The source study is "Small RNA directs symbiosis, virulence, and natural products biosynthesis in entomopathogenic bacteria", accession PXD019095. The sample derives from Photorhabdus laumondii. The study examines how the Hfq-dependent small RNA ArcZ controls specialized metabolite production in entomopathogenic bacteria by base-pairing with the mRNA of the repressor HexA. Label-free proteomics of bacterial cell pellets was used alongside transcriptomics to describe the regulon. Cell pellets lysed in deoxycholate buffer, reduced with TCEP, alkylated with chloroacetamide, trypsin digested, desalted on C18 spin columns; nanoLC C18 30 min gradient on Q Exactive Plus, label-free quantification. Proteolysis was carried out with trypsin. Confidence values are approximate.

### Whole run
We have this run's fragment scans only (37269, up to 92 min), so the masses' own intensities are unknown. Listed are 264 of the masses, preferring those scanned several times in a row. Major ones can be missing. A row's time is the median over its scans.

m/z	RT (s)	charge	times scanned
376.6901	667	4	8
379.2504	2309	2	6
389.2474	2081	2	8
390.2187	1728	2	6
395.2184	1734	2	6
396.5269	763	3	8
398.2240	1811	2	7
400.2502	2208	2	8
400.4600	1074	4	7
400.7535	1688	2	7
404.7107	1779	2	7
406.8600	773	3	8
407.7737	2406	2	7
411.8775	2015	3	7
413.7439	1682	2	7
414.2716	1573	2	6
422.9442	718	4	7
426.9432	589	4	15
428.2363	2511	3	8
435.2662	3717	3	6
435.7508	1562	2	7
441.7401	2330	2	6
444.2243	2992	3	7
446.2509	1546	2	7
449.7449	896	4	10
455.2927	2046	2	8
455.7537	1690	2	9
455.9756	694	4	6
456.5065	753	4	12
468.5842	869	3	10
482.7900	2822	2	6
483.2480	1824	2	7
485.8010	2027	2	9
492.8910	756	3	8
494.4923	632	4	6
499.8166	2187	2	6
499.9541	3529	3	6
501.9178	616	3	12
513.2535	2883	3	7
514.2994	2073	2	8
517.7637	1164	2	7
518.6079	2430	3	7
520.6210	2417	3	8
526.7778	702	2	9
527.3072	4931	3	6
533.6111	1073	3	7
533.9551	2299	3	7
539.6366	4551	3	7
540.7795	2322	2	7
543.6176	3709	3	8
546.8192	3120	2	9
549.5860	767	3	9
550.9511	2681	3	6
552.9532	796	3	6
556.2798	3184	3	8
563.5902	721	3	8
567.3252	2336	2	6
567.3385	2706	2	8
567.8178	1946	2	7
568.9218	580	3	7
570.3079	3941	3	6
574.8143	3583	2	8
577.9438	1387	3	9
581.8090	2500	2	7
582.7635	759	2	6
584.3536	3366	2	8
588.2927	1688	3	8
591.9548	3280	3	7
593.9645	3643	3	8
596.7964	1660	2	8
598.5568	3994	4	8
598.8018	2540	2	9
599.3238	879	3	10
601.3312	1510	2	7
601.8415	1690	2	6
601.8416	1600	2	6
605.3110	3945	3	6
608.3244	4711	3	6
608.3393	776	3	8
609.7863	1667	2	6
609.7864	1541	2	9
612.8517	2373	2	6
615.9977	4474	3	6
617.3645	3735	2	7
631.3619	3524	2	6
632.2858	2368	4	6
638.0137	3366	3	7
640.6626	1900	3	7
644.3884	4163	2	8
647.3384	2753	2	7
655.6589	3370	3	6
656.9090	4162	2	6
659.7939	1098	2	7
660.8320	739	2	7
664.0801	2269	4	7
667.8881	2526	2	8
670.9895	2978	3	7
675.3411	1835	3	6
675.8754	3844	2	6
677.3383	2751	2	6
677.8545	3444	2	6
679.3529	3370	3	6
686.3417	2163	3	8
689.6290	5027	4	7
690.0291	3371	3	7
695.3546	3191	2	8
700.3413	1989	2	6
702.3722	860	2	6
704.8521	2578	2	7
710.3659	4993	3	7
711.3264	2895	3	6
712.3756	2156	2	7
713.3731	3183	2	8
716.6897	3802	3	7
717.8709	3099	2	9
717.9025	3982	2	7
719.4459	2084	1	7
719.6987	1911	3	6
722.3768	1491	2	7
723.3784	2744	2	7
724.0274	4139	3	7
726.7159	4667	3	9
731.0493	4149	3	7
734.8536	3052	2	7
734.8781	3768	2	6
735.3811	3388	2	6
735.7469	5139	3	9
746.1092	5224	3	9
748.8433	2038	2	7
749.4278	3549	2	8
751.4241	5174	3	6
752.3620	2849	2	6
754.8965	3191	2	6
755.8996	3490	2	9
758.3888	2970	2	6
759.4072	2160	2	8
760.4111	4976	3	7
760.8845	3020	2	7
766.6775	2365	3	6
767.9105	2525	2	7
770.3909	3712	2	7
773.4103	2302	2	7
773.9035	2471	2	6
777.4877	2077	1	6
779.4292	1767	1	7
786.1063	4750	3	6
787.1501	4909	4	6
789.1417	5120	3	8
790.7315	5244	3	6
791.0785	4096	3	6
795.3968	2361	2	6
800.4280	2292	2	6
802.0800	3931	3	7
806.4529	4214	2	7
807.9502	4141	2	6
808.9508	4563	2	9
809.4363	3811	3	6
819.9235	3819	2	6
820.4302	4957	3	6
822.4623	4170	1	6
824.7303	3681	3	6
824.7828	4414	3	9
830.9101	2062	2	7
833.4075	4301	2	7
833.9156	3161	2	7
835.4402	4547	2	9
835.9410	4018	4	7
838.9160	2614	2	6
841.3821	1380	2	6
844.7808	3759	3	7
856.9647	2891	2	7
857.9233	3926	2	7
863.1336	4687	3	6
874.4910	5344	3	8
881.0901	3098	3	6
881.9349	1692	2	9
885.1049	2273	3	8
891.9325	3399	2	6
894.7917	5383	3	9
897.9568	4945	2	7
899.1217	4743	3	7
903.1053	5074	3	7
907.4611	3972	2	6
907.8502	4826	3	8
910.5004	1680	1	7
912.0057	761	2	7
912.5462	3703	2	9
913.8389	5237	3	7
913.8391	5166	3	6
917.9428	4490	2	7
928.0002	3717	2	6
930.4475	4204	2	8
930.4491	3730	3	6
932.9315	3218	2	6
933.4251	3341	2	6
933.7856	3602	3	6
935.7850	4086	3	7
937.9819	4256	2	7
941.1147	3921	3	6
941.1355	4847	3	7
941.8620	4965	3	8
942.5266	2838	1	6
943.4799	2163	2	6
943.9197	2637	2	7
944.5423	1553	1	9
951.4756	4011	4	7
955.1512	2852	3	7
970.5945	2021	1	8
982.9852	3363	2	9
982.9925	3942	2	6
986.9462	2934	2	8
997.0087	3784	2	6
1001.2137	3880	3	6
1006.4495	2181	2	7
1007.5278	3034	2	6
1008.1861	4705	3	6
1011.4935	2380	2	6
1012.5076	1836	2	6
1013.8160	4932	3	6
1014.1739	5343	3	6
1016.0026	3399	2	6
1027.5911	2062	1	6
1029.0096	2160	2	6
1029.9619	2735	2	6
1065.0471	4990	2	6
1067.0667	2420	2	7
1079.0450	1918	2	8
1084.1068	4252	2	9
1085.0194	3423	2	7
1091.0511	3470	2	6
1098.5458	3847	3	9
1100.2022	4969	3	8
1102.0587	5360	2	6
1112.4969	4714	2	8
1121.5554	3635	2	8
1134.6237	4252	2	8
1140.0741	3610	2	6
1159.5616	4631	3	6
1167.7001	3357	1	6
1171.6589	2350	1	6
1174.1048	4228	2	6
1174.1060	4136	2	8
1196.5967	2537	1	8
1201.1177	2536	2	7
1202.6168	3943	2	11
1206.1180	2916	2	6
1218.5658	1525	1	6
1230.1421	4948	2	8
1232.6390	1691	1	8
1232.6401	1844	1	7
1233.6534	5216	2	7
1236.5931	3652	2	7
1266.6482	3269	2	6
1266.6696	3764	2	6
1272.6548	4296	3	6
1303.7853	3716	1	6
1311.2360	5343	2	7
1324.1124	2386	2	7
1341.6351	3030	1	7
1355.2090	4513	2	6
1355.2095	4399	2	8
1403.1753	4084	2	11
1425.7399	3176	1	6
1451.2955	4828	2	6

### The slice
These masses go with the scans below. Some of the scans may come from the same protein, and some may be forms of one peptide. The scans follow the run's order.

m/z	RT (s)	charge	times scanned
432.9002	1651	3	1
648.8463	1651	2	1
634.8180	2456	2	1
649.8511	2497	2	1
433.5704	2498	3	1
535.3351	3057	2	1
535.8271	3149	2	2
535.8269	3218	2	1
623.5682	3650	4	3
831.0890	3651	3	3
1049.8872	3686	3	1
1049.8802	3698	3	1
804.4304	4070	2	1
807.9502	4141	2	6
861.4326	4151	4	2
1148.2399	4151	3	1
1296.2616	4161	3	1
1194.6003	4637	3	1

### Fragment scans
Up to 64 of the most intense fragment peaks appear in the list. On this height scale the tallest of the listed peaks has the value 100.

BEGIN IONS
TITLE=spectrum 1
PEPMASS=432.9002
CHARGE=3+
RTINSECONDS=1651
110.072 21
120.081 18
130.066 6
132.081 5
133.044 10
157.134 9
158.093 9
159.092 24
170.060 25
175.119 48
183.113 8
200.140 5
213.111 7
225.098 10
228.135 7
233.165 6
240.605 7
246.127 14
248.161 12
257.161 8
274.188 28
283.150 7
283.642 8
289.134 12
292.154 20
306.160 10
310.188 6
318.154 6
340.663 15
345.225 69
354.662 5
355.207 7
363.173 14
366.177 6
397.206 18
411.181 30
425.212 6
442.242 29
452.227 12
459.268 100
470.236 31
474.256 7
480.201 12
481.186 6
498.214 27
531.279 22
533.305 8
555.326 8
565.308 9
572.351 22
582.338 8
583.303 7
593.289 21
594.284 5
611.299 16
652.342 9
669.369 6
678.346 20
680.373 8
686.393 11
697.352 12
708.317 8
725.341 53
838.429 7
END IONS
Annotated peaks: 110.07 [immonium H], 133.04 [a1], 158.09 [y1-17], 175.12 [y1], 200.14 [int. LN-28], 225.10 [int. HS], 228.14 [int. LN], 240.61 [b4-18(2+)], 246.13 [a2], 257.16 [y2-17], 274.19 [y2], 345.23 [y3], 354.66 [b6-17(2+)], 363.17 [b6(2+)], 411.18 [b3], 442.24 [y4-17], 452.23 [int. HSLN], 459.27 [y4], 480.20 [b4-18], 498.21 [b4], 555.33 [y5-17], 572.35 [y5], 583.30 [a5], 593.29 [b5-18], 594.28 [b5-18 iso1], 611.30 [b5], 669.37 [y6-17], 686.39 [y6], 697.35 [a6], 708.32 [b6-17], 725.34 [b6], 838.43 [b7]
Possible peptides:
1. C[+57.0215]IHSLNLNAVR (0.99)

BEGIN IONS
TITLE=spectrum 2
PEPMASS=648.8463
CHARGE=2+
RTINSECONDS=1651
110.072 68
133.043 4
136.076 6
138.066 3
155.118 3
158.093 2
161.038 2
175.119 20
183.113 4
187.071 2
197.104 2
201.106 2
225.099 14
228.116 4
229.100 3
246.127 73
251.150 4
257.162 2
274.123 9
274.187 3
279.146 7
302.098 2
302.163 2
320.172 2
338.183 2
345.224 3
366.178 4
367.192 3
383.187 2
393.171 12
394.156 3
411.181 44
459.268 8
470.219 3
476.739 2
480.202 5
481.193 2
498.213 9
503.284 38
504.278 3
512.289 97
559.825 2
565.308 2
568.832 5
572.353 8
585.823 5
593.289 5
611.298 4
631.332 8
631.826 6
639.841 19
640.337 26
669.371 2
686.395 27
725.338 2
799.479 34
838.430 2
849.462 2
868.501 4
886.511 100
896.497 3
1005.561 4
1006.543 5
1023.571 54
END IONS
The same neutral mass as scan 1, in a different charge state and at about the same time. Shared peaks include scan 1's b6, b7, y1, y2, y3, y4, y5 and y6.
Annotated peaks: 110.07 [immonium H], 133.04 [a1], 158.09 [y1-17], 175.12 [y1], 197.10 [int. HS-28], 225.10 [int. HS], 246.13 [a2], 251.15 [int. IH], 257.16 [y2-17], 274.12 [b2], 274.19 [y2], 320.17 [int. IHS-18], 338.18 [int. IHS], 345.22 [y3], 383.19 [a3], 393.17 [b3-18], 411.18 [b3], 459.27 [y4], 470.22 [a4], 476.74 [b8(2+)], 480.20 [b4-18], 498.21 [b4], 503.28 [y9-18(2+)], 512.29 [y9(2+)], 559.83 [y10-18(2+)], 568.83 [y10(2+)], 572.35 [y5], 593.29 [b5-18], 611.30 [b5], 639.84 [prec-18(2+)], 640.34 [prec-17(2+)], 669.37 [y6-17], 686.40 [y6], 725.34 [b6], 799.48 [y7], 838.43 [b7], 868.50 [y8-18], 886.51 [y8], 1005.56 [y9-18], 1006.54 [y9-17], 1023.57 [y9]
Possible peptides:
1. C[+57.0215]IHSLNLNAVR (0.99)

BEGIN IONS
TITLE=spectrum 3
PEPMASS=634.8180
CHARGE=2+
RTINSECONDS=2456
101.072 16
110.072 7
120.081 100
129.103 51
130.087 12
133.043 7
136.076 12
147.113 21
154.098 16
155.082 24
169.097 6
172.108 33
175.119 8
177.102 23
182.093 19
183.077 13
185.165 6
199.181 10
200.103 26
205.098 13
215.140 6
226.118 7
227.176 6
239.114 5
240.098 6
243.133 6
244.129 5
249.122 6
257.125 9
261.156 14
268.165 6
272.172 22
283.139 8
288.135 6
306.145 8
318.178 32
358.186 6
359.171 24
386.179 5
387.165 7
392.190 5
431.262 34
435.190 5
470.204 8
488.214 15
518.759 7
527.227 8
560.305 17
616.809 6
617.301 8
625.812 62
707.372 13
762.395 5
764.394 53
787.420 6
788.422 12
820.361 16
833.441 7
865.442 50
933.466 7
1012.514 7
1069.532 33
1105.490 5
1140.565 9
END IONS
Annotated peaks: 101.07 [a1], 120.08 [immonium F], 129.10 [y1-18], 130.09 [y1-17], 147.11 [y1], 172.11 [a2], 177.10 [int. GF-28], 182.09 [b2-18], 183.08 [b2-17], 200.10 [b2], 205.10 [int. GF], 215.14 [int. EL-28], 239.11 [b3-18], 240.10 [b3-17], 243.13 [int. EL], 244.13 [y2-17], 249.12 [int. FT], 257.13 [b3], 261.16 [y2], 288.14 [int. GFT-18], 306.15 [int. GFT], 318.18 [y3], 386.18 [b4-18], 387.17 [b4-17], 431.26 [y4], 435.19 [int. TGFE], 488.21 [b5-17], 560.31 [y5], 625.81 [prec-18(2+)], 707.37 [y6], 764.39 [y7], 820.36 [b8-18], 865.44 [y8], 1012.51 [y9], 1069.53 [y10], 1105.49 [b11-17], 1140.57 [y11]
Possible peptides:
1. QAGFTGFELGNK (0.99)

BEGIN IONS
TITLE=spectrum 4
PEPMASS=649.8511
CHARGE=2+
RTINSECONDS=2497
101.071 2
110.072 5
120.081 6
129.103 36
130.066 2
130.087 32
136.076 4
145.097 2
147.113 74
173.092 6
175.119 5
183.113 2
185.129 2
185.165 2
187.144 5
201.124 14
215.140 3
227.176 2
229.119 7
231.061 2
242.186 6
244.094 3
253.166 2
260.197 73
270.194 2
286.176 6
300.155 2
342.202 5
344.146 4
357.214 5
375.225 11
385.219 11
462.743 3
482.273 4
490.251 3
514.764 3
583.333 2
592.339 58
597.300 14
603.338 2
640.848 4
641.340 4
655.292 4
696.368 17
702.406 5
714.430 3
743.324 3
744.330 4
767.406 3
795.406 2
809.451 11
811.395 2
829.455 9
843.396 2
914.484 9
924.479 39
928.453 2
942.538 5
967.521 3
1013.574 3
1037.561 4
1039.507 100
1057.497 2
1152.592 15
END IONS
Annotated peaks: 129.10 [y1-18], 130.09 [y1-17], 147.11 [y1], 201.12 [a2], 229.12 [b2], 231.06 [int. DD], 242.19 [y2-18], 260.20 [y2], 270.19 [int. IR], 344.15 [int. LDD], 357.21 [y3-18], 375.23 [y3], 385.22 [b3], 462.74 [b8(2+)], 482.27 [b4], 490.25 [y4], 583.33 [y10-18(2+)], 592.34 [y10(2+)], 597.30 [b5], 603.34 [y5], 640.85 [prec-18(2+)], 641.34 [prec-17(2+)], 655.29 [int. PDVLDD], 696.37 [b6], 702.41 [y6], 809.45 [b7], 914.48 [y8], 924.48 [b8], 1039.51 [b9], 1152.59 [b10]
Possible peptides:
1. DIRPDVLDDIK (0.99)

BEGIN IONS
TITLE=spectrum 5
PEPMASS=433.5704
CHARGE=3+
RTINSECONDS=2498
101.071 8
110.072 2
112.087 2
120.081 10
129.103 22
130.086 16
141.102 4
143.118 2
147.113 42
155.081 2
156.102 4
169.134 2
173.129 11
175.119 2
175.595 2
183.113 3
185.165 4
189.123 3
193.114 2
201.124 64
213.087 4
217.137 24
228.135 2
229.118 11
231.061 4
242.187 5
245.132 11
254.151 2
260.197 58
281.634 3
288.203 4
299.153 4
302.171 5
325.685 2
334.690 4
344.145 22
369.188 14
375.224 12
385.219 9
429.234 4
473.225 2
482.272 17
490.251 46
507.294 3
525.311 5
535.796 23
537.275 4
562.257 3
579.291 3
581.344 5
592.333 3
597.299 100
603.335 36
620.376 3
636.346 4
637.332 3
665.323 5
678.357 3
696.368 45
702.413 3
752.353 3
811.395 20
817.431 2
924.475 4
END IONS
Same neutral mass as scan 4, in a different charge state and at about the same time. Recurring here: scan 4's b6, b8, y1, y2, y3, y4, y5 and y10(2+).
Annotated peaks: 112.09 [immonium R-17], 129.10 [y1-18], 130.09 [y1-17], 147.11 [y1], 193.11 [b3(2+)], 201.12 [a2], 213.09 [int. PD], 229.12 [b2], 231.06 [int. DD], 242.19 [y2-18], 260.20 [y2], 299.15 [b5(2+)], 302.17 [y5(2+)], 344.15 [int. LDD], 369.19 [int. RPD], 375.22 [y3], 385.22 [b3], 473.23 [y4-17], 482.27 [b4], 490.25 [y4], 535.80 [y9(2+)], 579.29 [b5-18], 592.33 [y10(2+)], 597.30 [b5], 603.34 [y5], 678.36 [b6-18], 696.37 [b6], 817.43 [y7], 924.48 [b8]
Possible peptides:
1. DIRPDVLDDIK (0.99)

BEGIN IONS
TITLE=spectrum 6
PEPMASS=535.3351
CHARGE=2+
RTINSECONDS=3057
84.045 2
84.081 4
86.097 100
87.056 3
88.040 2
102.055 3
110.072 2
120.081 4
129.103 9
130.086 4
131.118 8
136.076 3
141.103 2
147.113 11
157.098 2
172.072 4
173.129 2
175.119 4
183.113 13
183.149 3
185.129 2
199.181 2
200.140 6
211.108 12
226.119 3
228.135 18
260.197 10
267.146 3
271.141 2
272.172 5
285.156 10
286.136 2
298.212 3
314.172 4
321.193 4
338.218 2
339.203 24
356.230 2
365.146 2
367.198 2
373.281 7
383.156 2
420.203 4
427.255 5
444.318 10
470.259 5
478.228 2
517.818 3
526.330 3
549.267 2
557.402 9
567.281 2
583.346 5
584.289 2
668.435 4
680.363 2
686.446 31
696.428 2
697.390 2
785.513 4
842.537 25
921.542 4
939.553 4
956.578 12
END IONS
Annotated peaks: 84.05 [immonium E-18], 84.08 [immonium K-17], 86.10 [immonium L/I], 87.06 [immonium N], 102.06 [immonium E], 129.10 [y1-18], 130.09 [y1-17], 147.11 [y1], 157.10 [int. GV], 172.07 [int. NG], 185.13 [int. IA], 200.14 [a2], 211.11 [b2-17], 228.14 [b2], 260.20 [y2], 267.15 [b3-18], 271.14 [int. NGV], 285.16 [b3], 286.14 [int. GVE], 298.21 [int. IAL], 314.17 [int. EIA], 367.20 [b4-17], 373.28 [y3], 427.26 [int. EIAL], 444.32 [y4], 526.33 [prec-18(2+)], 557.40 [y5], 668.44 [y6-18], 680.36 [b7-17], 686.45 [y6], 697.39 [b7], 785.51 [y7], 842.54 [y8], 939.55 [y9-17], 956.58 [y9]
Possible peptides:
1. LNGVEIALLK (0.99)

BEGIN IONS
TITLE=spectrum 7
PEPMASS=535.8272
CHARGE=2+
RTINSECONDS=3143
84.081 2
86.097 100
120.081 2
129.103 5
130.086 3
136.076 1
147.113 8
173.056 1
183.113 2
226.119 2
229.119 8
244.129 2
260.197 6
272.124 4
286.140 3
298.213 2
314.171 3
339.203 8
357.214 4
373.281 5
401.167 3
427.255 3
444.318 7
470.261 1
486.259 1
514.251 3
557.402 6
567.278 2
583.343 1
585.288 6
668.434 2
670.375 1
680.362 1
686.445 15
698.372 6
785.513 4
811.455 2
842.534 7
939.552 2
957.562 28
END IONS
Relative to scan 6, the neutral mass is about 0.98 Da heavier. The peaks in common include that scan's y1, y2, y3, y4, y5, y6, y7 and y8. Shifted by that mass: that scan's b2 to 229.12, b3 to 286.14, b7 to 698.37, y9 to 957.56.
Annotated peaks: 84.08 [immonium K-17], 86.10 [immonium L/I], 129.10 [y1-18], 130.09 [y1-17], 147.11 [y1], 173.06 [int. N[+0.9840]G], 229.12 [b2], 260.20 [y2], 272.12 [int. N[+0.9840]GV], 286.14 [b3], 298.21 [int. IAL], 314.17 [int. EIA], 373.28 [y3], 401.17 [int. N[+0.9840]GVE], 427.26 [int. EIAL], 444.32 [y4], 486.26 [a5], 514.25 [b5], 557.40 [y5], 668.43 [y6-18], 670.38 [a7], 680.36 [b7-18], 686.45 [y6], 698.37 [b7], 785.51 [y7], 811.46 [b8], 842.53 [y8], 939.55 [y9-18], 957.56 [y9]
Possible peptides:
1. LN[+0.9840]GVEIALLK (0.99)

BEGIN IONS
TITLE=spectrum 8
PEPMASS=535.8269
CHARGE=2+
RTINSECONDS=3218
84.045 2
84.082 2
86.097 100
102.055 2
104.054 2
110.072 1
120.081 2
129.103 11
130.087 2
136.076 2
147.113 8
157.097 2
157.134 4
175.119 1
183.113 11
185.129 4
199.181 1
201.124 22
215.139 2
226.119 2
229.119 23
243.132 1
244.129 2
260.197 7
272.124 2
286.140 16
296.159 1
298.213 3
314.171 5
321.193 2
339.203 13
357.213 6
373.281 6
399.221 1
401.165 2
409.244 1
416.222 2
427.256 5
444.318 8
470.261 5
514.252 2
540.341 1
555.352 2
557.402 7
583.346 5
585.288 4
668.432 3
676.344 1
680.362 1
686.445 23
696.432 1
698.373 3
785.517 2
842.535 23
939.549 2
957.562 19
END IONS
Same precursor as scan 7. Shared peaks include that scan's y2, y3, y4, y5, y6, y7, y8 and y9.
Annotated peaks: 84.05 [immonium E-18], 84.08 [immonium K-17], 86.10 [immonium L/I], 102.06 [immonium E], 129.10 [y1-18], 130.09 [y1-17], 147.11 [y1], 157.10 [int. GV], 157.13 [int. IA-28], 185.13 [int. IA], 201.12 [a2], 215.14 [int. EI-28], 229.12 [b2], 243.13 [int. EI], 260.20 [y2], 272.12 [int. N[+0.9840]GV], 286.14 [b3], 296.16 [int. EIA-18], 298.21 [int. IAL], 314.17 [int. EIA], 373.28 [y3], 399.22 [int. GVEI], 401.17 [int. N[+0.9840]GVE], 427.26 [int. EIAL], 444.32 [y4], 514.25 [b5], 557.40 [y5], 668.43 [y6-18], 680.36 [b7-18], 686.45 [y6], 698.37 [b7], 785.52 [y7], 842.54 [y8], 939.55 [y9-18], 957.56 [y9]
Possible peptides:
1. LN[+0.9840]GVEIALLK (0.99)

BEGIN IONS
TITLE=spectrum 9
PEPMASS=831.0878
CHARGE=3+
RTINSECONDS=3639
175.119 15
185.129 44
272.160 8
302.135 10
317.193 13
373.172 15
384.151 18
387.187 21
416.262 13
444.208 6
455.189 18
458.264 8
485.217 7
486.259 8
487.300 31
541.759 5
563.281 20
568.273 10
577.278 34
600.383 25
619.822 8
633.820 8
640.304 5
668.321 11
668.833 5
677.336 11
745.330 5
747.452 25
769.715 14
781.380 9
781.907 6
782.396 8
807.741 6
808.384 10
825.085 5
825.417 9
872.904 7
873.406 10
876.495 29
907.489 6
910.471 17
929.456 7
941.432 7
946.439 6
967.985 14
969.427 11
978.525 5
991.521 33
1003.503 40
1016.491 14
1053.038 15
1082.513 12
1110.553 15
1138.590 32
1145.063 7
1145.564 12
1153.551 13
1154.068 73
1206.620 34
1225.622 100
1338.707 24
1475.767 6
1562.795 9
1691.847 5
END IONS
Annotated peaks: 175.12 [y1], 185.13 [b2], 272.16 [b3], 302.14 [int. SDV], 317.19 [y3], 373.17 [int. DKE], 387.19 [b4], 416.26 [y4], 444.21 [int. ADKE], 458.26 [a5], 486.26 [b5], 487.30 [y5], 568.27 [b11-18(2+)], 577.28 [b11(2+)], 600.38 [y6], 633.82 [b12(2+)], 677.34 [b13(2+)], 747.45 [y7], 769.72 [y21(3+)], 781.91 [y14(2+)], 782.40 [y14(2+) iso1], 808.38 [b15(2+)], 825.09 [prec-18(3+)], 825.42 [prec-17(3+)], 872.90 [b16(2+)], 873.41 [b16(2+) iso1], 876.50 [y8], 910.47 [y16(2+)], 929.46 [b9], 946.44 [b17(2+)], 967.99 [y17(2+)], 991.52 [y9], 1003.50 [y18(2+)], 1016.49 [b10], 1053.04 [y19(2+)], 1110.55 [y20(2+)], 1138.59 [y10], 1145.06 [y21-18(2+)], 1145.56 [y21-17(2+)], 1153.55 [b11], 1154.07 [y21(2+)], 1225.62 [y11], 1338.71 [y12], 1475.77 [y13], 1562.80 [y14], 1691.85 [y15]
Possible peptides:
1. AISDVADKESHISFDEFLAVAAR (0.99)

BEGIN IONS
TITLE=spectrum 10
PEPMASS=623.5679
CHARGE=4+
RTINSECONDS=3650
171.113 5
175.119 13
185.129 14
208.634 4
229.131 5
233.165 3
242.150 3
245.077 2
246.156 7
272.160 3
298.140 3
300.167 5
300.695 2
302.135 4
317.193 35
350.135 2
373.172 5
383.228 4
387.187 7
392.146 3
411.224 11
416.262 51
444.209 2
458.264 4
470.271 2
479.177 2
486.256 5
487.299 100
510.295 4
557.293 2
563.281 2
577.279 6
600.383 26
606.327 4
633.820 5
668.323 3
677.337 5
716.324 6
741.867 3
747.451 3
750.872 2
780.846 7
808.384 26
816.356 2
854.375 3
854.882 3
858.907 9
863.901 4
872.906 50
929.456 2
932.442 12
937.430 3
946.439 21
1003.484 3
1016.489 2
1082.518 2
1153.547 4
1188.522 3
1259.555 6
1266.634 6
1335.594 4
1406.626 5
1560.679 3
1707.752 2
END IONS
Same neutral mass as scan 9, at another charge and at about the same time. Recurring here: scan 9's b16(2+), b17(2+), y1, y3, y4, y5, y6 and y7.
Annotated peaks: 171.11 [int. VA], 175.12 [y1], 185.13 [b2], 208.63 [y4(2+)], 229.13 [y2-17], 242.15 [int. AVA], 245.08 [int. DE], 246.16 [y2], 272.16 [b3], 300.17 [y3-17], 300.70 [y6(2+)], 302.14 [int. SDV], 317.19 [y3], 350.14 [int. SFD], 373.17 [int. DKE], 387.19 [b4], 392.15 [int. FDE], 416.26 [y4], 444.21 [int. ADKE], 458.26 [a5], 470.27 [y5-17], 479.18 [int. SFDE], 486.26 [b5], 487.30 [y5], 557.29 [b6], 577.28 [b11(2+)], 600.38 [y6], 633.82 [b12(2+)], 677.34 [b13(2+)], 741.87 [b14-18(2+)], 747.45 [y7], 750.87 [b14(2+)], 808.38 [b15(2+)], 863.90 [b16-18(2+)], 872.91 [b16(2+)], 929.46 [b9], 937.43 [b17-18(2+)], 946.44 [b17(2+)], 1016.49 [b10], 1153.55 [b11], 1266.63 [b12]
Possible peptides:
1. AISDVADKESHISFDEFLAVAAR (0.99)

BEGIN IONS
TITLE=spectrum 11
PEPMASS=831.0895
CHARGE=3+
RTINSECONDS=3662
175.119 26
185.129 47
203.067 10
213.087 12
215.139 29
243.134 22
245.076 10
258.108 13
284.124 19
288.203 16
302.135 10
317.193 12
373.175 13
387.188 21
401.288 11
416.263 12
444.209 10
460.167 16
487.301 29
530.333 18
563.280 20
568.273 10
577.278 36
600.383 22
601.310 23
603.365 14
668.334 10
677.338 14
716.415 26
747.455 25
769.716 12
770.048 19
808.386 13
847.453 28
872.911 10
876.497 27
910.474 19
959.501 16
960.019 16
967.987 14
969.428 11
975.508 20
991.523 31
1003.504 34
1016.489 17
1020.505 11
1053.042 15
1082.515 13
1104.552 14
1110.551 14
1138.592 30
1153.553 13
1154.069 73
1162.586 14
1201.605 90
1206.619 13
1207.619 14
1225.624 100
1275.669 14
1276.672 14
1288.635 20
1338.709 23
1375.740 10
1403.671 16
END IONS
Same neutral mass as scan 10, at another charge and at about the same time. Recurring here: scan 10's b15(2+), b16(2+), y1, y3, y4, y5, y6 and y7.
Annotated peaks: 175.12 [y1], 185.13 [b2], 203.07 [int. SD], 245.08 [int. DE], 284.12 [int. SDV-18], 302.14 [int. SDV], 317.19 [y3], 373.18 [int. DKE], 387.19 [b4], 416.26 [y4], 444.21 [int. ADKE], 487.30 [y5], 568.27 [b11-18(2+)], 577.28 [b11(2+)], 600.38 [y6], 668.33 [b13-18(2+)], 677.34 [b13(2+)], 747.46 [y7], 769.72 [y21(3+)], 770.05 [y21(3+) iso1], 808.39 [b15(2+)], 872.91 [b16(2+)], 876.50 [y8], 910.47 [y16(2+)], 967.99 [y17(2+)], 991.52 [y9], 1003.50 [y18(2+)], 1016.49 [b10], 1053.04 [y19(2+)], 1110.55 [y20(2+)], 1138.59 [y10], 1153.55 [b11], 1154.07 [y21(2+)], 1201.61 [y22-18(2+)], 1207.62 [y11-18], 1225.62 [y11], 1338.71 [y12]
Possible peptides:
1. AISDVADKESHISFDEFLAVAAR (0.99)

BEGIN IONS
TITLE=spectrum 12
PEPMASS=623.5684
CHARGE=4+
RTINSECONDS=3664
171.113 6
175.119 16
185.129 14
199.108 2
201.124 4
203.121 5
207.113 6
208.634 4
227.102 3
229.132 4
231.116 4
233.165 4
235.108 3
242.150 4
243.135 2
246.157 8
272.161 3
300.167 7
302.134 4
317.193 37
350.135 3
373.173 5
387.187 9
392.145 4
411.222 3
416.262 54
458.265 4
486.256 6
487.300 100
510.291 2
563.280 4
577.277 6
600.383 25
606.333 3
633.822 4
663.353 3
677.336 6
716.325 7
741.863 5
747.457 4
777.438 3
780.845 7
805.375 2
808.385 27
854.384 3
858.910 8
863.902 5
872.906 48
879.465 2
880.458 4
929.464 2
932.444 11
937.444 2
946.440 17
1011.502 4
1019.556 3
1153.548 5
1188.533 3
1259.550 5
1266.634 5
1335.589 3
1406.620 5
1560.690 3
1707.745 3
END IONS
Same precursor as scan 10 and at about the same time. Recurring here: scan 10's y1, y2, y3, y4, y4(2+), y5, y6 and y7.
Annotated peaks: 171.11 [int. VA], 175.12 [y1], 185.13 [b2], 201.12 [int. IS], 207.11 [int. SF-28], 208.63 [y4(2+)], 229.13 [y2-17], 235.11 [int. SF], 242.15 [int. AVA], 246.16 [y2], 272.16 [b3], 300.17 [y3-17], 302.13 [int. SDV], 317.19 [y3], 350.14 [int. SFD], 373.17 [int. DKE], 387.19 [b4], 392.15 [int. FDE], 416.26 [y4], 458.27 [a5], 486.26 [b5], 487.30 [y5], 577.28 [b11(2+)], 600.38 [y6], 633.82 [b12(2+)], 677.34 [b13(2+)], 741.86 [b14-18(2+)], 747.46 [y7], 808.39 [b15(2+)], 863.90 [b16-18(2+)], 872.91 [b16(2+)], 929.46 [b9], 946.44 [b17(2+)], 1153.55 [b11], 1266.63 [b12]
Possible peptides:
1. AISDVADKESHISFDEFLAVAAR (0.99)

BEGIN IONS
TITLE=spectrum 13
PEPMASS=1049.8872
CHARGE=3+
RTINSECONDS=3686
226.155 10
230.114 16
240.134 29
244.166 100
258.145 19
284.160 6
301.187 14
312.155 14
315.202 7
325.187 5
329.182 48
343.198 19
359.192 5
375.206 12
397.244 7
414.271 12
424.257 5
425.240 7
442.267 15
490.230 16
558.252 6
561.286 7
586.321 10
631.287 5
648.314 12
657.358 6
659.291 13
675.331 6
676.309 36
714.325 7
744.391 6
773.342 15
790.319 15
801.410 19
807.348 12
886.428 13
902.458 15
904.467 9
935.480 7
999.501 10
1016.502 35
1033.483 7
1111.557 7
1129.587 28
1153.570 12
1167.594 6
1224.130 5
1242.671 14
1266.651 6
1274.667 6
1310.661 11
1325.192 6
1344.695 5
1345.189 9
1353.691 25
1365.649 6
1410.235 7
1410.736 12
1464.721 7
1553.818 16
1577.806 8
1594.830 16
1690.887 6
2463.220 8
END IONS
Annotated peaks: 226.16 [y2-18], 230.11 [int. SAA], 240.13 [b3-18], 244.17 [y2], 258.15 [b3], 301.19 [a4], 312.16 [int. PDV], 329.18 [b4], 343.20 [int. SAAI], 359.19 [y3], 414.27 [a5], 424.26 [b5-18], 425.24 [int. PDVI], 442.27 [b5], 586.32 [y6], 657.36 [y7], 744.39 [y8], 801.41 [y9], 902.46 [y10], 1016.50 [y11], 1129.59 [y12], 1167.59 [y22(2+)], 1224.13 [y23(2+)], 1242.67 [y13], 1274.67 [y24(2+)], 1325.19 [y25(2+)], 1344.70 [y26-18(2+)], 1345.19 [y26-17(2+)], 1353.69 [y26(2+)], 1410.24 [y27(2+)], 1410.74 [y27(2+) iso1], 1553.82 [y16], 1577.81 [b15-17], 1594.83 [b15]
Possible peptides:
1. VSAAIGTTLLLEHC[+57.0215]QPDVIINTGSAGGLDPK (0.99)

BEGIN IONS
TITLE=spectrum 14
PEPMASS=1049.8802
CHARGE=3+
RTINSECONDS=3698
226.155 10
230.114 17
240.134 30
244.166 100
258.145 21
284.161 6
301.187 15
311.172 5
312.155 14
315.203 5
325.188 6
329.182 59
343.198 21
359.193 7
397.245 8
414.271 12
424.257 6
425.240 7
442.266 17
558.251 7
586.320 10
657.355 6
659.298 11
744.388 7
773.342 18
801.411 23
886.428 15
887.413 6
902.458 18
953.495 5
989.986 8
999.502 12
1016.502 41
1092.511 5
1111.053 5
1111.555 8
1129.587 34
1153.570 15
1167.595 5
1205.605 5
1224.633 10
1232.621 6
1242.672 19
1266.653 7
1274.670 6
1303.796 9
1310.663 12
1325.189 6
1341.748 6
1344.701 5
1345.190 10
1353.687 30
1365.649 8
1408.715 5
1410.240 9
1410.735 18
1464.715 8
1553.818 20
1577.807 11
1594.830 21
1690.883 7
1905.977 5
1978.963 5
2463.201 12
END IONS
Same precursor as scan 13 and at about the same time. Shared peaks include scan 13's y11, y12, y13, y16, y22(2+), y25(2+), y26(2+) and y27(2+).
Annotated peaks: 226.16 [y2-18], 230.11 [int. SAA], 240.13 [b3-18], 244.17 [y2], 258.15 [b3], 301.19 [a4], 311.17 [b4-18], 312.16 [int. PDV], 329.18 [b4], 343.20 [int. SAAI], 359.19 [y3], 414.27 [a5], 424.26 [b5-18], 425.24 [int. PDVI], 442.27 [b5], 586.32 [y6], 657.36 [y7], 744.39 [y8], 801.41 [y9], 902.46 [y10], 953.50 [b18(2+)], 989.99 [y19(2+)], 1016.50 [y11], 1111.05 [y21(2+)], 1111.56 [y21(2+) iso1], 1129.59 [y12], 1167.60 [y22(2+)], 1242.67 [y13], 1325.19 [y25(2+)], 1341.75 [y14], 1345.19 [y26-17(2+)], 1353.69 [y26(2+)], 1410.24 [y27(2+)], 1410.74 [y27(2+) iso1], 1553.82 [y16], 1577.81 [b15-17], 1594.83 [b15], 1905.98 [b18], 1978.96 [y19]
Possible peptides:
1. VSAAIGTTLLLEHC[+57.0215]QPDVIINTGSAGGLDPK (0.99)

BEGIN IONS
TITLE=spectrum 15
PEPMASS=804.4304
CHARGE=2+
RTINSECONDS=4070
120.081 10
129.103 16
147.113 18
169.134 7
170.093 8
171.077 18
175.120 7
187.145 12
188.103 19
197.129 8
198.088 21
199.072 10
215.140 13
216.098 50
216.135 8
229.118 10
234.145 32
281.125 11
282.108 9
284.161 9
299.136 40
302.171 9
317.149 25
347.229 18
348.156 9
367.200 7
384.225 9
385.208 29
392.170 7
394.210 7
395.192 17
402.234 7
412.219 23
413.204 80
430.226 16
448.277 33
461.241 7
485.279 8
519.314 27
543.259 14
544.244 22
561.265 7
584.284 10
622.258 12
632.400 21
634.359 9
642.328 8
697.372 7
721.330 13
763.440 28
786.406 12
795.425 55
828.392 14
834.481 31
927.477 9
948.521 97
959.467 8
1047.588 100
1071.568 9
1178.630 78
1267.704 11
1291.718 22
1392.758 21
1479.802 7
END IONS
Annotated peaks: 129.10 [y1-18], 147.11 [y1], 187.15 [int. TL-28], 188.10 [a2], 197.13 [int. TL-18], 198.09 [b2-18], 199.07 [b2-17], 215.14 [int. TL], 216.10 [b2], 216.14 [y2-18], 234.15 [y2], 284.16 [int. STL-18], 299.14 [b3-18], 302.17 [int. STL], 317.15 [b3], 347.23 [y3], 402.23 [a4], 412.22 [b4-18], 413.20 [b4-17], 430.23 [b4], 448.28 [y4], 519.31 [y5], 543.26 [b5-18], 544.24 [b5-17], 632.40 [y6], 642.33 [b6-18], 763.44 [y7], 795.43 [prec-18(2+)], 828.39 [b8-17], 834.48 [y8], 948.52 [y9], 1047.59 [y10], 1178.63 [y11], 1291.72 [y12], 1392.76 [y13], 1479.80 [y14]
Possible peptides:
1. QSTLMVNAMLATLSK (0.99)

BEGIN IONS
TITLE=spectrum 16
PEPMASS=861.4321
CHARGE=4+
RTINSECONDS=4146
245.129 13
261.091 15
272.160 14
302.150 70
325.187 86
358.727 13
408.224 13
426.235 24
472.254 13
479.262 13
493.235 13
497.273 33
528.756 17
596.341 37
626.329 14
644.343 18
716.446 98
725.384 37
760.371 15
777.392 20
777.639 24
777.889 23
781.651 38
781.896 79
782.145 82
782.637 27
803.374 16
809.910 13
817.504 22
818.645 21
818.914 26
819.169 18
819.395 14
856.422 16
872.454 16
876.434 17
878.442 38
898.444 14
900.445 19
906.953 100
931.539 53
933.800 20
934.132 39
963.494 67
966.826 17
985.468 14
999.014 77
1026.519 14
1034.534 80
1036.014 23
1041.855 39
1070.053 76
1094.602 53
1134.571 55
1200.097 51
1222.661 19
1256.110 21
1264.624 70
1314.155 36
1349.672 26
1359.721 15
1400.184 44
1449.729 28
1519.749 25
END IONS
Annotated peaks: 245.13 [int. FP], 261.09 [int. EM], 272.16 [int. VTA], 302.15 [b3-18], 325.19 [int. PQV], 358.73 [y6(2+)], 426.24 [int. PQVT], 472.25 [int. FPQV], 497.27 [int. PQVTA], 596.34 [int. PQVTAV], 626.33 [b6-18], 644.34 [b6], 716.45 [y6], 760.37 [y12(2+)], 781.65 [y28(4+)], 781.90 [y28(4+) iso1], 782.15 [y28(4+) iso2], 809.91 [y13(2+)], 817.50 [y7], 876.43 [y23(3+)], 878.44 [y14(2+)], 906.95 [y15(2+)], 931.54 [y8], 933.80 [y25(3+)], 934.13 [y25(3+) iso1], 963.49 [y16(2+)], 966.83 [y26(3+)], 999.01 [y17(2+)], 1026.52 [b10-18], 1034.53 [y18(2+)], 1041.86 [y28(3+)], 1070.05 [y19(2+)], 1094.60 [y9], 1134.57 [y20(2+)], 1200.10 [y21(2+)], 1222.66 [y10], 1256.11 [y22-17(2+)], 1264.62 [y22(2+)], 1314.16 [y23(2+)], 1349.67 [y24(2+)], 1359.72 [y11], 1400.18 [y25(2+)], 1449.73 [y26(2+)], 1519.75 [y12]
Possible peptides:
1. ATFPQVTAVEMEAAAIGHVC[+57.0215]HQYNTPFVVVR (0.99)

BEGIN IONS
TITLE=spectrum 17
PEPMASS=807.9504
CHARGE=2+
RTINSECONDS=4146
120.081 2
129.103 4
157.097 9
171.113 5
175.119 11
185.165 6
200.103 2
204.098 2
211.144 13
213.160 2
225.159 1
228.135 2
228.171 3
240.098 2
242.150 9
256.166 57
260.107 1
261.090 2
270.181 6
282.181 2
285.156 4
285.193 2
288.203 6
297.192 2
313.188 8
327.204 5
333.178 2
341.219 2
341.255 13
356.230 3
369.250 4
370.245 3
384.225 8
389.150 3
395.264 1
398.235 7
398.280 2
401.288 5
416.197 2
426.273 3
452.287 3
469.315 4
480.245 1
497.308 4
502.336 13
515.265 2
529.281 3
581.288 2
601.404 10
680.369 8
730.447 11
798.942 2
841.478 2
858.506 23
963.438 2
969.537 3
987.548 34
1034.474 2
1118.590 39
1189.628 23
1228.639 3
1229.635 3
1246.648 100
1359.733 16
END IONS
Annotated peaks: 129.10 [a2], 157.10 [b2], 171.11 [int. IG], 175.12 [y1], 185.17 [int. VI-28], 213.16 [int. VI], 228.17 [a3], 242.15 [int. IGA], 256.17 [b3], 260.11 [int. GAM], 261.09 [int. ME], 270.18 [int. GVI], 288.20 [y2], 327.20 [int. GVIG], 341.22 [int. VIGA], 341.26 [a4], 369.25 [b4], 389.15 [int. MEQ], 398.28 [a5], 401.29 [y3], 426.27 [b5], 469.32 [a6], 497.31 [b6], 502.34 [y4], 601.40 [y5], 680.37 [y12(2+)], 730.45 [y6], 798.94 [prec-18(2+)], 841.48 [y7-17], 858.51 [y7], 969.54 [y8-18], 987.55 [y8], 1118.59 [y9], 1189.63 [y10], 1228.64 [y11-18], 1229.64 [y11-18 iso1], 1246.65 [y11], 1359.73 [y12]
Possible peptides:
1. VGVIGAMEQEVTLLR (0.99)

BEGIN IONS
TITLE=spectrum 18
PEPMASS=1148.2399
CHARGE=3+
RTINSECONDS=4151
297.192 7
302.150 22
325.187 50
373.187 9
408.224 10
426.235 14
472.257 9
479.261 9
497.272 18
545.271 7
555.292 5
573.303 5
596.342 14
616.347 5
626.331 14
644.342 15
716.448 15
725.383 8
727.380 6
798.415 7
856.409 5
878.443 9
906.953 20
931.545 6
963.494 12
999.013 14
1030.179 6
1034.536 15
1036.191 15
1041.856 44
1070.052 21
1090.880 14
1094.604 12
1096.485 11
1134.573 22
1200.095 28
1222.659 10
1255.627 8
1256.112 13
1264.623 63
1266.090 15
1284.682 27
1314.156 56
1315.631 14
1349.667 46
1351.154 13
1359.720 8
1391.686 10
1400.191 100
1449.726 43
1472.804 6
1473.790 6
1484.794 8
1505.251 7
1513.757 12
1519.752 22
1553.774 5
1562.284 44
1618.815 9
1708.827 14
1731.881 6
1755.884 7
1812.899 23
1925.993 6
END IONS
The same neutral mass as scan 16, in a different charge state and at about the same time. Shared peaks include scan 16's y20(2+), y21(2+), y22(2+), y23(2+), y24(2+), y25(2+), y26(2+) and y28(3+).
Annotated peaks: 302.15 [b3-18], 325.19 [int. PQV], 373.19 [int. FPQ], 426.24 [int. PQVT], 472.26 [int. FPQV], 497.27 [int. PQVTA], 545.27 [b5], 596.34 [int. PQVTAV], 616.35 [a6], 626.33 [b6-18], 644.34 [b6], 716.45 [y6], 727.38 [b7-18], 798.42 [b8-18], 878.44 [y14(2+)], 906.95 [y15(2+)], 931.55 [y8], 963.49 [y16(2+)], 999.01 [y17(2+)], 1034.54 [y18(2+)], 1041.86 [y28(3+)], 1070.05 [y19(2+)], 1090.88 [y29(3+)], 1094.60 [y9], 1134.57 [y20(2+)], 1200.10 [y21(2+)], 1222.66 [y10], 1256.11 [y22-17(2+)], 1264.62 [y22(2+)], 1314.16 [y23(2+)], 1349.67 [y24(2+)], 1359.72 [y11], 1391.69 [y25-17(2+)], 1400.19 [y25(2+)], 1449.73 [y26(2+)], 1505.25 [y27-17(2+)], 1513.76 [y27(2+)], 1519.75 [y12], 1553.77 [y28-17(2+)], 1562.28 [y28(2+)], 1618.82 [y13], 1755.88 [y14], 1812.90 [y15], 1925.99 [y16]
Possible peptides:
1. ATFPQVTAVEMEAAAIGHVC[+57.0215]HQYNTPFVVVR (0.99)

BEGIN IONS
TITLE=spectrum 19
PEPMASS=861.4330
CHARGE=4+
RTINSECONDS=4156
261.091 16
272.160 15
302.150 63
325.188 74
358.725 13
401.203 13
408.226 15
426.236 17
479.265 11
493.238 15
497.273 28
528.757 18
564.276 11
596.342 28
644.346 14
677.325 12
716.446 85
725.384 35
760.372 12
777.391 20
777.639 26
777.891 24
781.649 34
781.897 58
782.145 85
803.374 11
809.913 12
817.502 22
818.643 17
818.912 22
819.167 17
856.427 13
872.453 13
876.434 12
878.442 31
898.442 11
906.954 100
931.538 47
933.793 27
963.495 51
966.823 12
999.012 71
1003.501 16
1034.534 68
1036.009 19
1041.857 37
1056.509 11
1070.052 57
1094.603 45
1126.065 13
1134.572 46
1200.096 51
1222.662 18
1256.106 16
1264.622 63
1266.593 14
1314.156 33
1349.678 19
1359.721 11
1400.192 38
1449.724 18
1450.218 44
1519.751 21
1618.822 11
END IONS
The same precursor as scan 16 and at about the same time. Recurring here: that scan's y23(3+), y24(2+), y25(2+), y25(3+), y26(2+), y26(3+), y28(3+) and y28(4+).
Annotated peaks: 261.09 [int. EM], 272.16 [int. VTA], 302.15 [b3-18], 325.19 [int. PQV], 358.73 [y6(2+)], 401.20 [int. TAVE], 426.24 [int. PQVT], 497.27 [int. PQVTA], 596.34 [int. PQVTAV], 644.35 [b6], 716.45 [y6], 760.37 [y12(2+)], 781.65 [y28(4+)], 781.90 [y28(4+) iso1], 782.15 [y28(4+) iso2], 809.91 [y13(2+)], 817.50 [y7], 876.43 [y23(3+)], 878.44 [y14(2+)], 906.95 [y15(2+)], 931.54 [y8], 933.79 [y25(3+)], 963.50 [y16(2+)], 966.82 [y26(3+)], 999.01 [y17(2+)], 1034.53 [y18(2+)], 1041.86 [y28(3+)], 1070.05 [y19(2+)], 1094.60 [y9], 1126.07 [y20-17(2+)], 1134.57 [y20(2+)], 1200.10 [y21(2+)], 1222.66 [y10], 1256.11 [y22-17(2+)], 1264.62 [y22(2+)], 1314.16 [y23(2+)], 1349.68 [y24(2+)], 1359.72 [y11], 1400.19 [y25(2+)], 1449.72 [y26(2+)], 1450.22 [y26(2+) iso1], 1519.75 [y12], 1618.82 [y13]
Possible peptides:
1. ATFPQVTAVEMEAAAIGHVC[+57.0215]HQYNTPFVVVR (0.99)

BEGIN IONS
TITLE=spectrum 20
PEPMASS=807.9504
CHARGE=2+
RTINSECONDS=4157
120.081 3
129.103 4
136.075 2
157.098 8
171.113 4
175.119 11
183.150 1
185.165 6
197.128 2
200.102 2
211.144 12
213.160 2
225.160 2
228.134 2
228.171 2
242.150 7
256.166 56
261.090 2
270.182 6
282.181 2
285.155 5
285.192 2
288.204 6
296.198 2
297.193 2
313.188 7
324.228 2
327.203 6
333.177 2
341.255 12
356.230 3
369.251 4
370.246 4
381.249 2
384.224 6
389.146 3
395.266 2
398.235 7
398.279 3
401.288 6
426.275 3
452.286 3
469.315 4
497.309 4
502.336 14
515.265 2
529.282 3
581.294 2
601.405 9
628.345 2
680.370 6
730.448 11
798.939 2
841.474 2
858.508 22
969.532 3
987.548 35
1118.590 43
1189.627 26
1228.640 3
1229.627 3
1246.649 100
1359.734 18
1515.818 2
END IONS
The same precursor as scan 17 and at about the same time. Shared peaks include that scan's y6, y7, y8, y9, y10, y11, y12 and y12(2+).
Annotated peaks: 129.10 [a2], 157.10 [b2], 171.11 [int. IG], 175.12 [y1], 185.17 [int. VI-28], 213.16 [int. VI], 228.17 [a3], 242.15 [int. IGA], 256.17 [b3], 261.09 [int. ME], 270.18 [int. GVI], 288.20 [y2], 327.20 [int. GVIG], 341.26 [a4], 369.25 [b4], 389.15 [int. MEQ], 398.28 [a5], 401.29 [y3], 426.28 [b5], 469.32 [a6], 497.31 [b6], 502.34 [y4], 601.41 [y5], 628.35 [b7], 680.37 [y12(2+)], 730.45 [y6], 798.94 [prec-18(2+)], 841.47 [y7-17], 858.51 [y7], 969.53 [y8-18], 987.55 [y8], 1118.59 [y9], 1189.63 [y10], 1228.64 [y11-18], 1229.63 [y11-17], 1246.65 [y11], 1359.73 [y12], 1515.82 [y14]
Possible peptides:
1. VGVIGAMEQEVTLLR (0.99)

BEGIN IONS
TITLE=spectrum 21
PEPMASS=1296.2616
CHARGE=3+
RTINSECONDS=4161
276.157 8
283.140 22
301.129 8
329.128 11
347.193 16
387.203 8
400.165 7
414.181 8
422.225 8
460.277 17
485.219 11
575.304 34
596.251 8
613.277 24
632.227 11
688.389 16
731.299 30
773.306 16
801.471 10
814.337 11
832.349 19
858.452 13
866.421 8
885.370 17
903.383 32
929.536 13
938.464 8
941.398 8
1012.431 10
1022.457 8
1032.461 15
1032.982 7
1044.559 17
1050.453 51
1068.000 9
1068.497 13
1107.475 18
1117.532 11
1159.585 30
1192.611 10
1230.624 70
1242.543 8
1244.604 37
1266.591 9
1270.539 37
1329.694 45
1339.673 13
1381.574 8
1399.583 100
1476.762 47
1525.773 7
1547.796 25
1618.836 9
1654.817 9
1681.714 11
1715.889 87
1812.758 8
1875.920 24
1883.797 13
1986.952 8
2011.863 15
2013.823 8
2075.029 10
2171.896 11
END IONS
Annotated peaks: 276.16 [y2], 283.14 [int. PGQ], 301.13 [b2], 329.13 [int. C[+57.0215]PA], 347.19 [y3], 387.20 [int. PAAF], 400.17 [int. C[+57.0215]PAA], 414.18 [int. PGQM], 460.28 [y4], 485.22 [int. PGQMA], 575.30 [y5], 613.28 [int. PGQMAQ], 632.23 [b5], 688.39 [y6], 731.30 [b6], 801.47 [y7], 814.34 [b7-18], 832.35 [b7], 858.45 [y16(2+)], 885.37 [b8-18], 903.38 [b8], 929.54 [y8], 938.46 [y17(2+)], 1022.46 [a9], 1044.56 [y9], 1050.45 [b9], 1107.48 [b10], 1159.59 [y10], 1230.62 [y11], 1242.54 [a11], 1244.60 [y23(2+)], 1270.54 [b11], 1329.69 [y12], 1381.57 [b12-18], 1399.58 [b12], 1476.76 [y13], 1547.80 [y14], 1618.84 [y15], 1681.71 [b15], 1715.89 [y16], 1812.76 [b16], 1875.92 [y17], 1883.80 [b17], 1986.95 [y18-17], 2011.86 [b18], 2075.03 [y19], 2171.90 [b19]
Possible peptides:
1. YHDTDVTAFGYEPGQMAQC[+57.0215]PAAFVADDQLIDLAEK (0.99)

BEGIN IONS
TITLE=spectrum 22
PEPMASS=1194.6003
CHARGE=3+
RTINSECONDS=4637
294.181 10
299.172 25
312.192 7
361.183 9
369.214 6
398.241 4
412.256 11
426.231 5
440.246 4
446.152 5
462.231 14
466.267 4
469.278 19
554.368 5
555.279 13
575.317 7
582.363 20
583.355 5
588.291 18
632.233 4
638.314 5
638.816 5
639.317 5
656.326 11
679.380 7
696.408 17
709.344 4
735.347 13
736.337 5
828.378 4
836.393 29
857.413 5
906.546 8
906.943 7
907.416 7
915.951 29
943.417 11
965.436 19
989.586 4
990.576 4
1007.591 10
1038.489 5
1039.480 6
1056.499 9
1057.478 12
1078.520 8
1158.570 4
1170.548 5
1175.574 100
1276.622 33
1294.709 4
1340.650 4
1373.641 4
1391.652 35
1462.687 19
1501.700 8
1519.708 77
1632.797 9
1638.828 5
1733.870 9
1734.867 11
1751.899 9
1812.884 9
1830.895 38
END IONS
Annotated peaks: 294.18 [int. PLT-18], 299.17 [b3], 312.19 [int. PLT], 361.18 [y3], 369.21 [int. PTLG], 398.24 [int. VQLG], 412.26 [b4], 426.23 [int. NPLT], 440.25 [int. PTLGA], 446.15 [int. TNDD], 462.23 [y4], 469.28 [b5], 554.37 [a6], 555.28 [int. PTLGAD], 575.32 [y5], 582.36 [b6], 588.29 [y10(2+)], 638.82 [y11(2+)], 639.32 [y11(2+) iso1], 679.38 [b7-17], 696.41 [b7], 735.35 [y6], 836.39 [y7], 906.55 [b9], 906.94 [y17-18(2+)], 915.95 [y17(2+)], 965.44 [y8], 989.59 [b10-18], 990.58 [b10-18 iso1], 1007.59 [b10], 1078.52 [y9], 1175.57 [y10], 1276.62 [y11], 1294.71 [b12], 1373.64 [y12-18], 1391.65 [y12], 1462.69 [y13], 1501.70 [y14-18], 1519.71 [y14], 1632.80 [y15], 1638.83 [b15], 1734.87 [b16-17], 1751.90 [b16], 1812.88 [y17-18], 1830.90 [y17]
Possible peptides:
1. AVQLGINPLTWTNDDLPTLGADTPLETC[+57.0215]LTEGR (0.99)

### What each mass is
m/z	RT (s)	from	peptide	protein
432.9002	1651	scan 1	C[+57.0215]IHSLNLNAVR	mtnN
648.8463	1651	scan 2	C[+57.0215]IHSLNLNAVR	mtnN
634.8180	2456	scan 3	QAGFTGFELGNK	iolE
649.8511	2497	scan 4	DIRPDVLDDIK	iolE
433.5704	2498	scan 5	DIRPDVLDDIK	iolE
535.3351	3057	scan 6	LNGVEIALLK	mtnN
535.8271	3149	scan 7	LN[+0.9840]GVEIALLK	mtnN
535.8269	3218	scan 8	LN[+0.9840]GVEIALLK	mtnN
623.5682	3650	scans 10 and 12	AISDVADKESHISFDEFLAVAAR	mtnN
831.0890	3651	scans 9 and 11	AISDVADKESHISFDEFLAVAAR	mtnN
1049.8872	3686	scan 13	VSAAIGTTLLLEHC[+57.0215]QPDVIINTGSAGGLDPK	mtnN
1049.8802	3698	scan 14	VSAAIGTTLLLEHC[+57.0215]QPDVIINTGSAGGLDPK	mtnN
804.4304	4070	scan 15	QSTLMVNAMLATLSK	mtnN
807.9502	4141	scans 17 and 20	VGVIGAMEQEVTLLR	mtnN
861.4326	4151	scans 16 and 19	ATFPQVTAVEMEAAAIGHVC[+57.0215]HQYNTPFVVVR	mtnN
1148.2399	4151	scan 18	ATFPQVTAVEMEAAAIGHVC[+57.0215]HQYNTPFVVVR	mtnN
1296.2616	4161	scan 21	YHDTDVTAFGYEPGQMAQC[+57.0215]PAAFVADDQLIDLAEK	mtnN
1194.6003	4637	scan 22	AVQLGINPLTWTNDDLPTLGADTPLETC[+57.0215]LTEGR	iolE

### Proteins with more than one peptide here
- Scans 1, 2, 6, 7, 8, 9, 10, 11, 12, 13, 14, 15, 16, 17, 18, 19, 20 and 21: 8 peptides of 5'-methylthioadenosine/S-adenosylhomocysteine nucleosidase (mtnN, Q7N841). These scans cover residues 3-17, 38-47, 53-83, 97-142 and 163-231 of its 233 residues.
- Scans 3, 4, 5 and 22: 3 peptides of Myo-inosose-2 dehydratase (iolE, A0A6L9JEN4). These scans cover residues 2-46 and 211-221 of its 296 residues.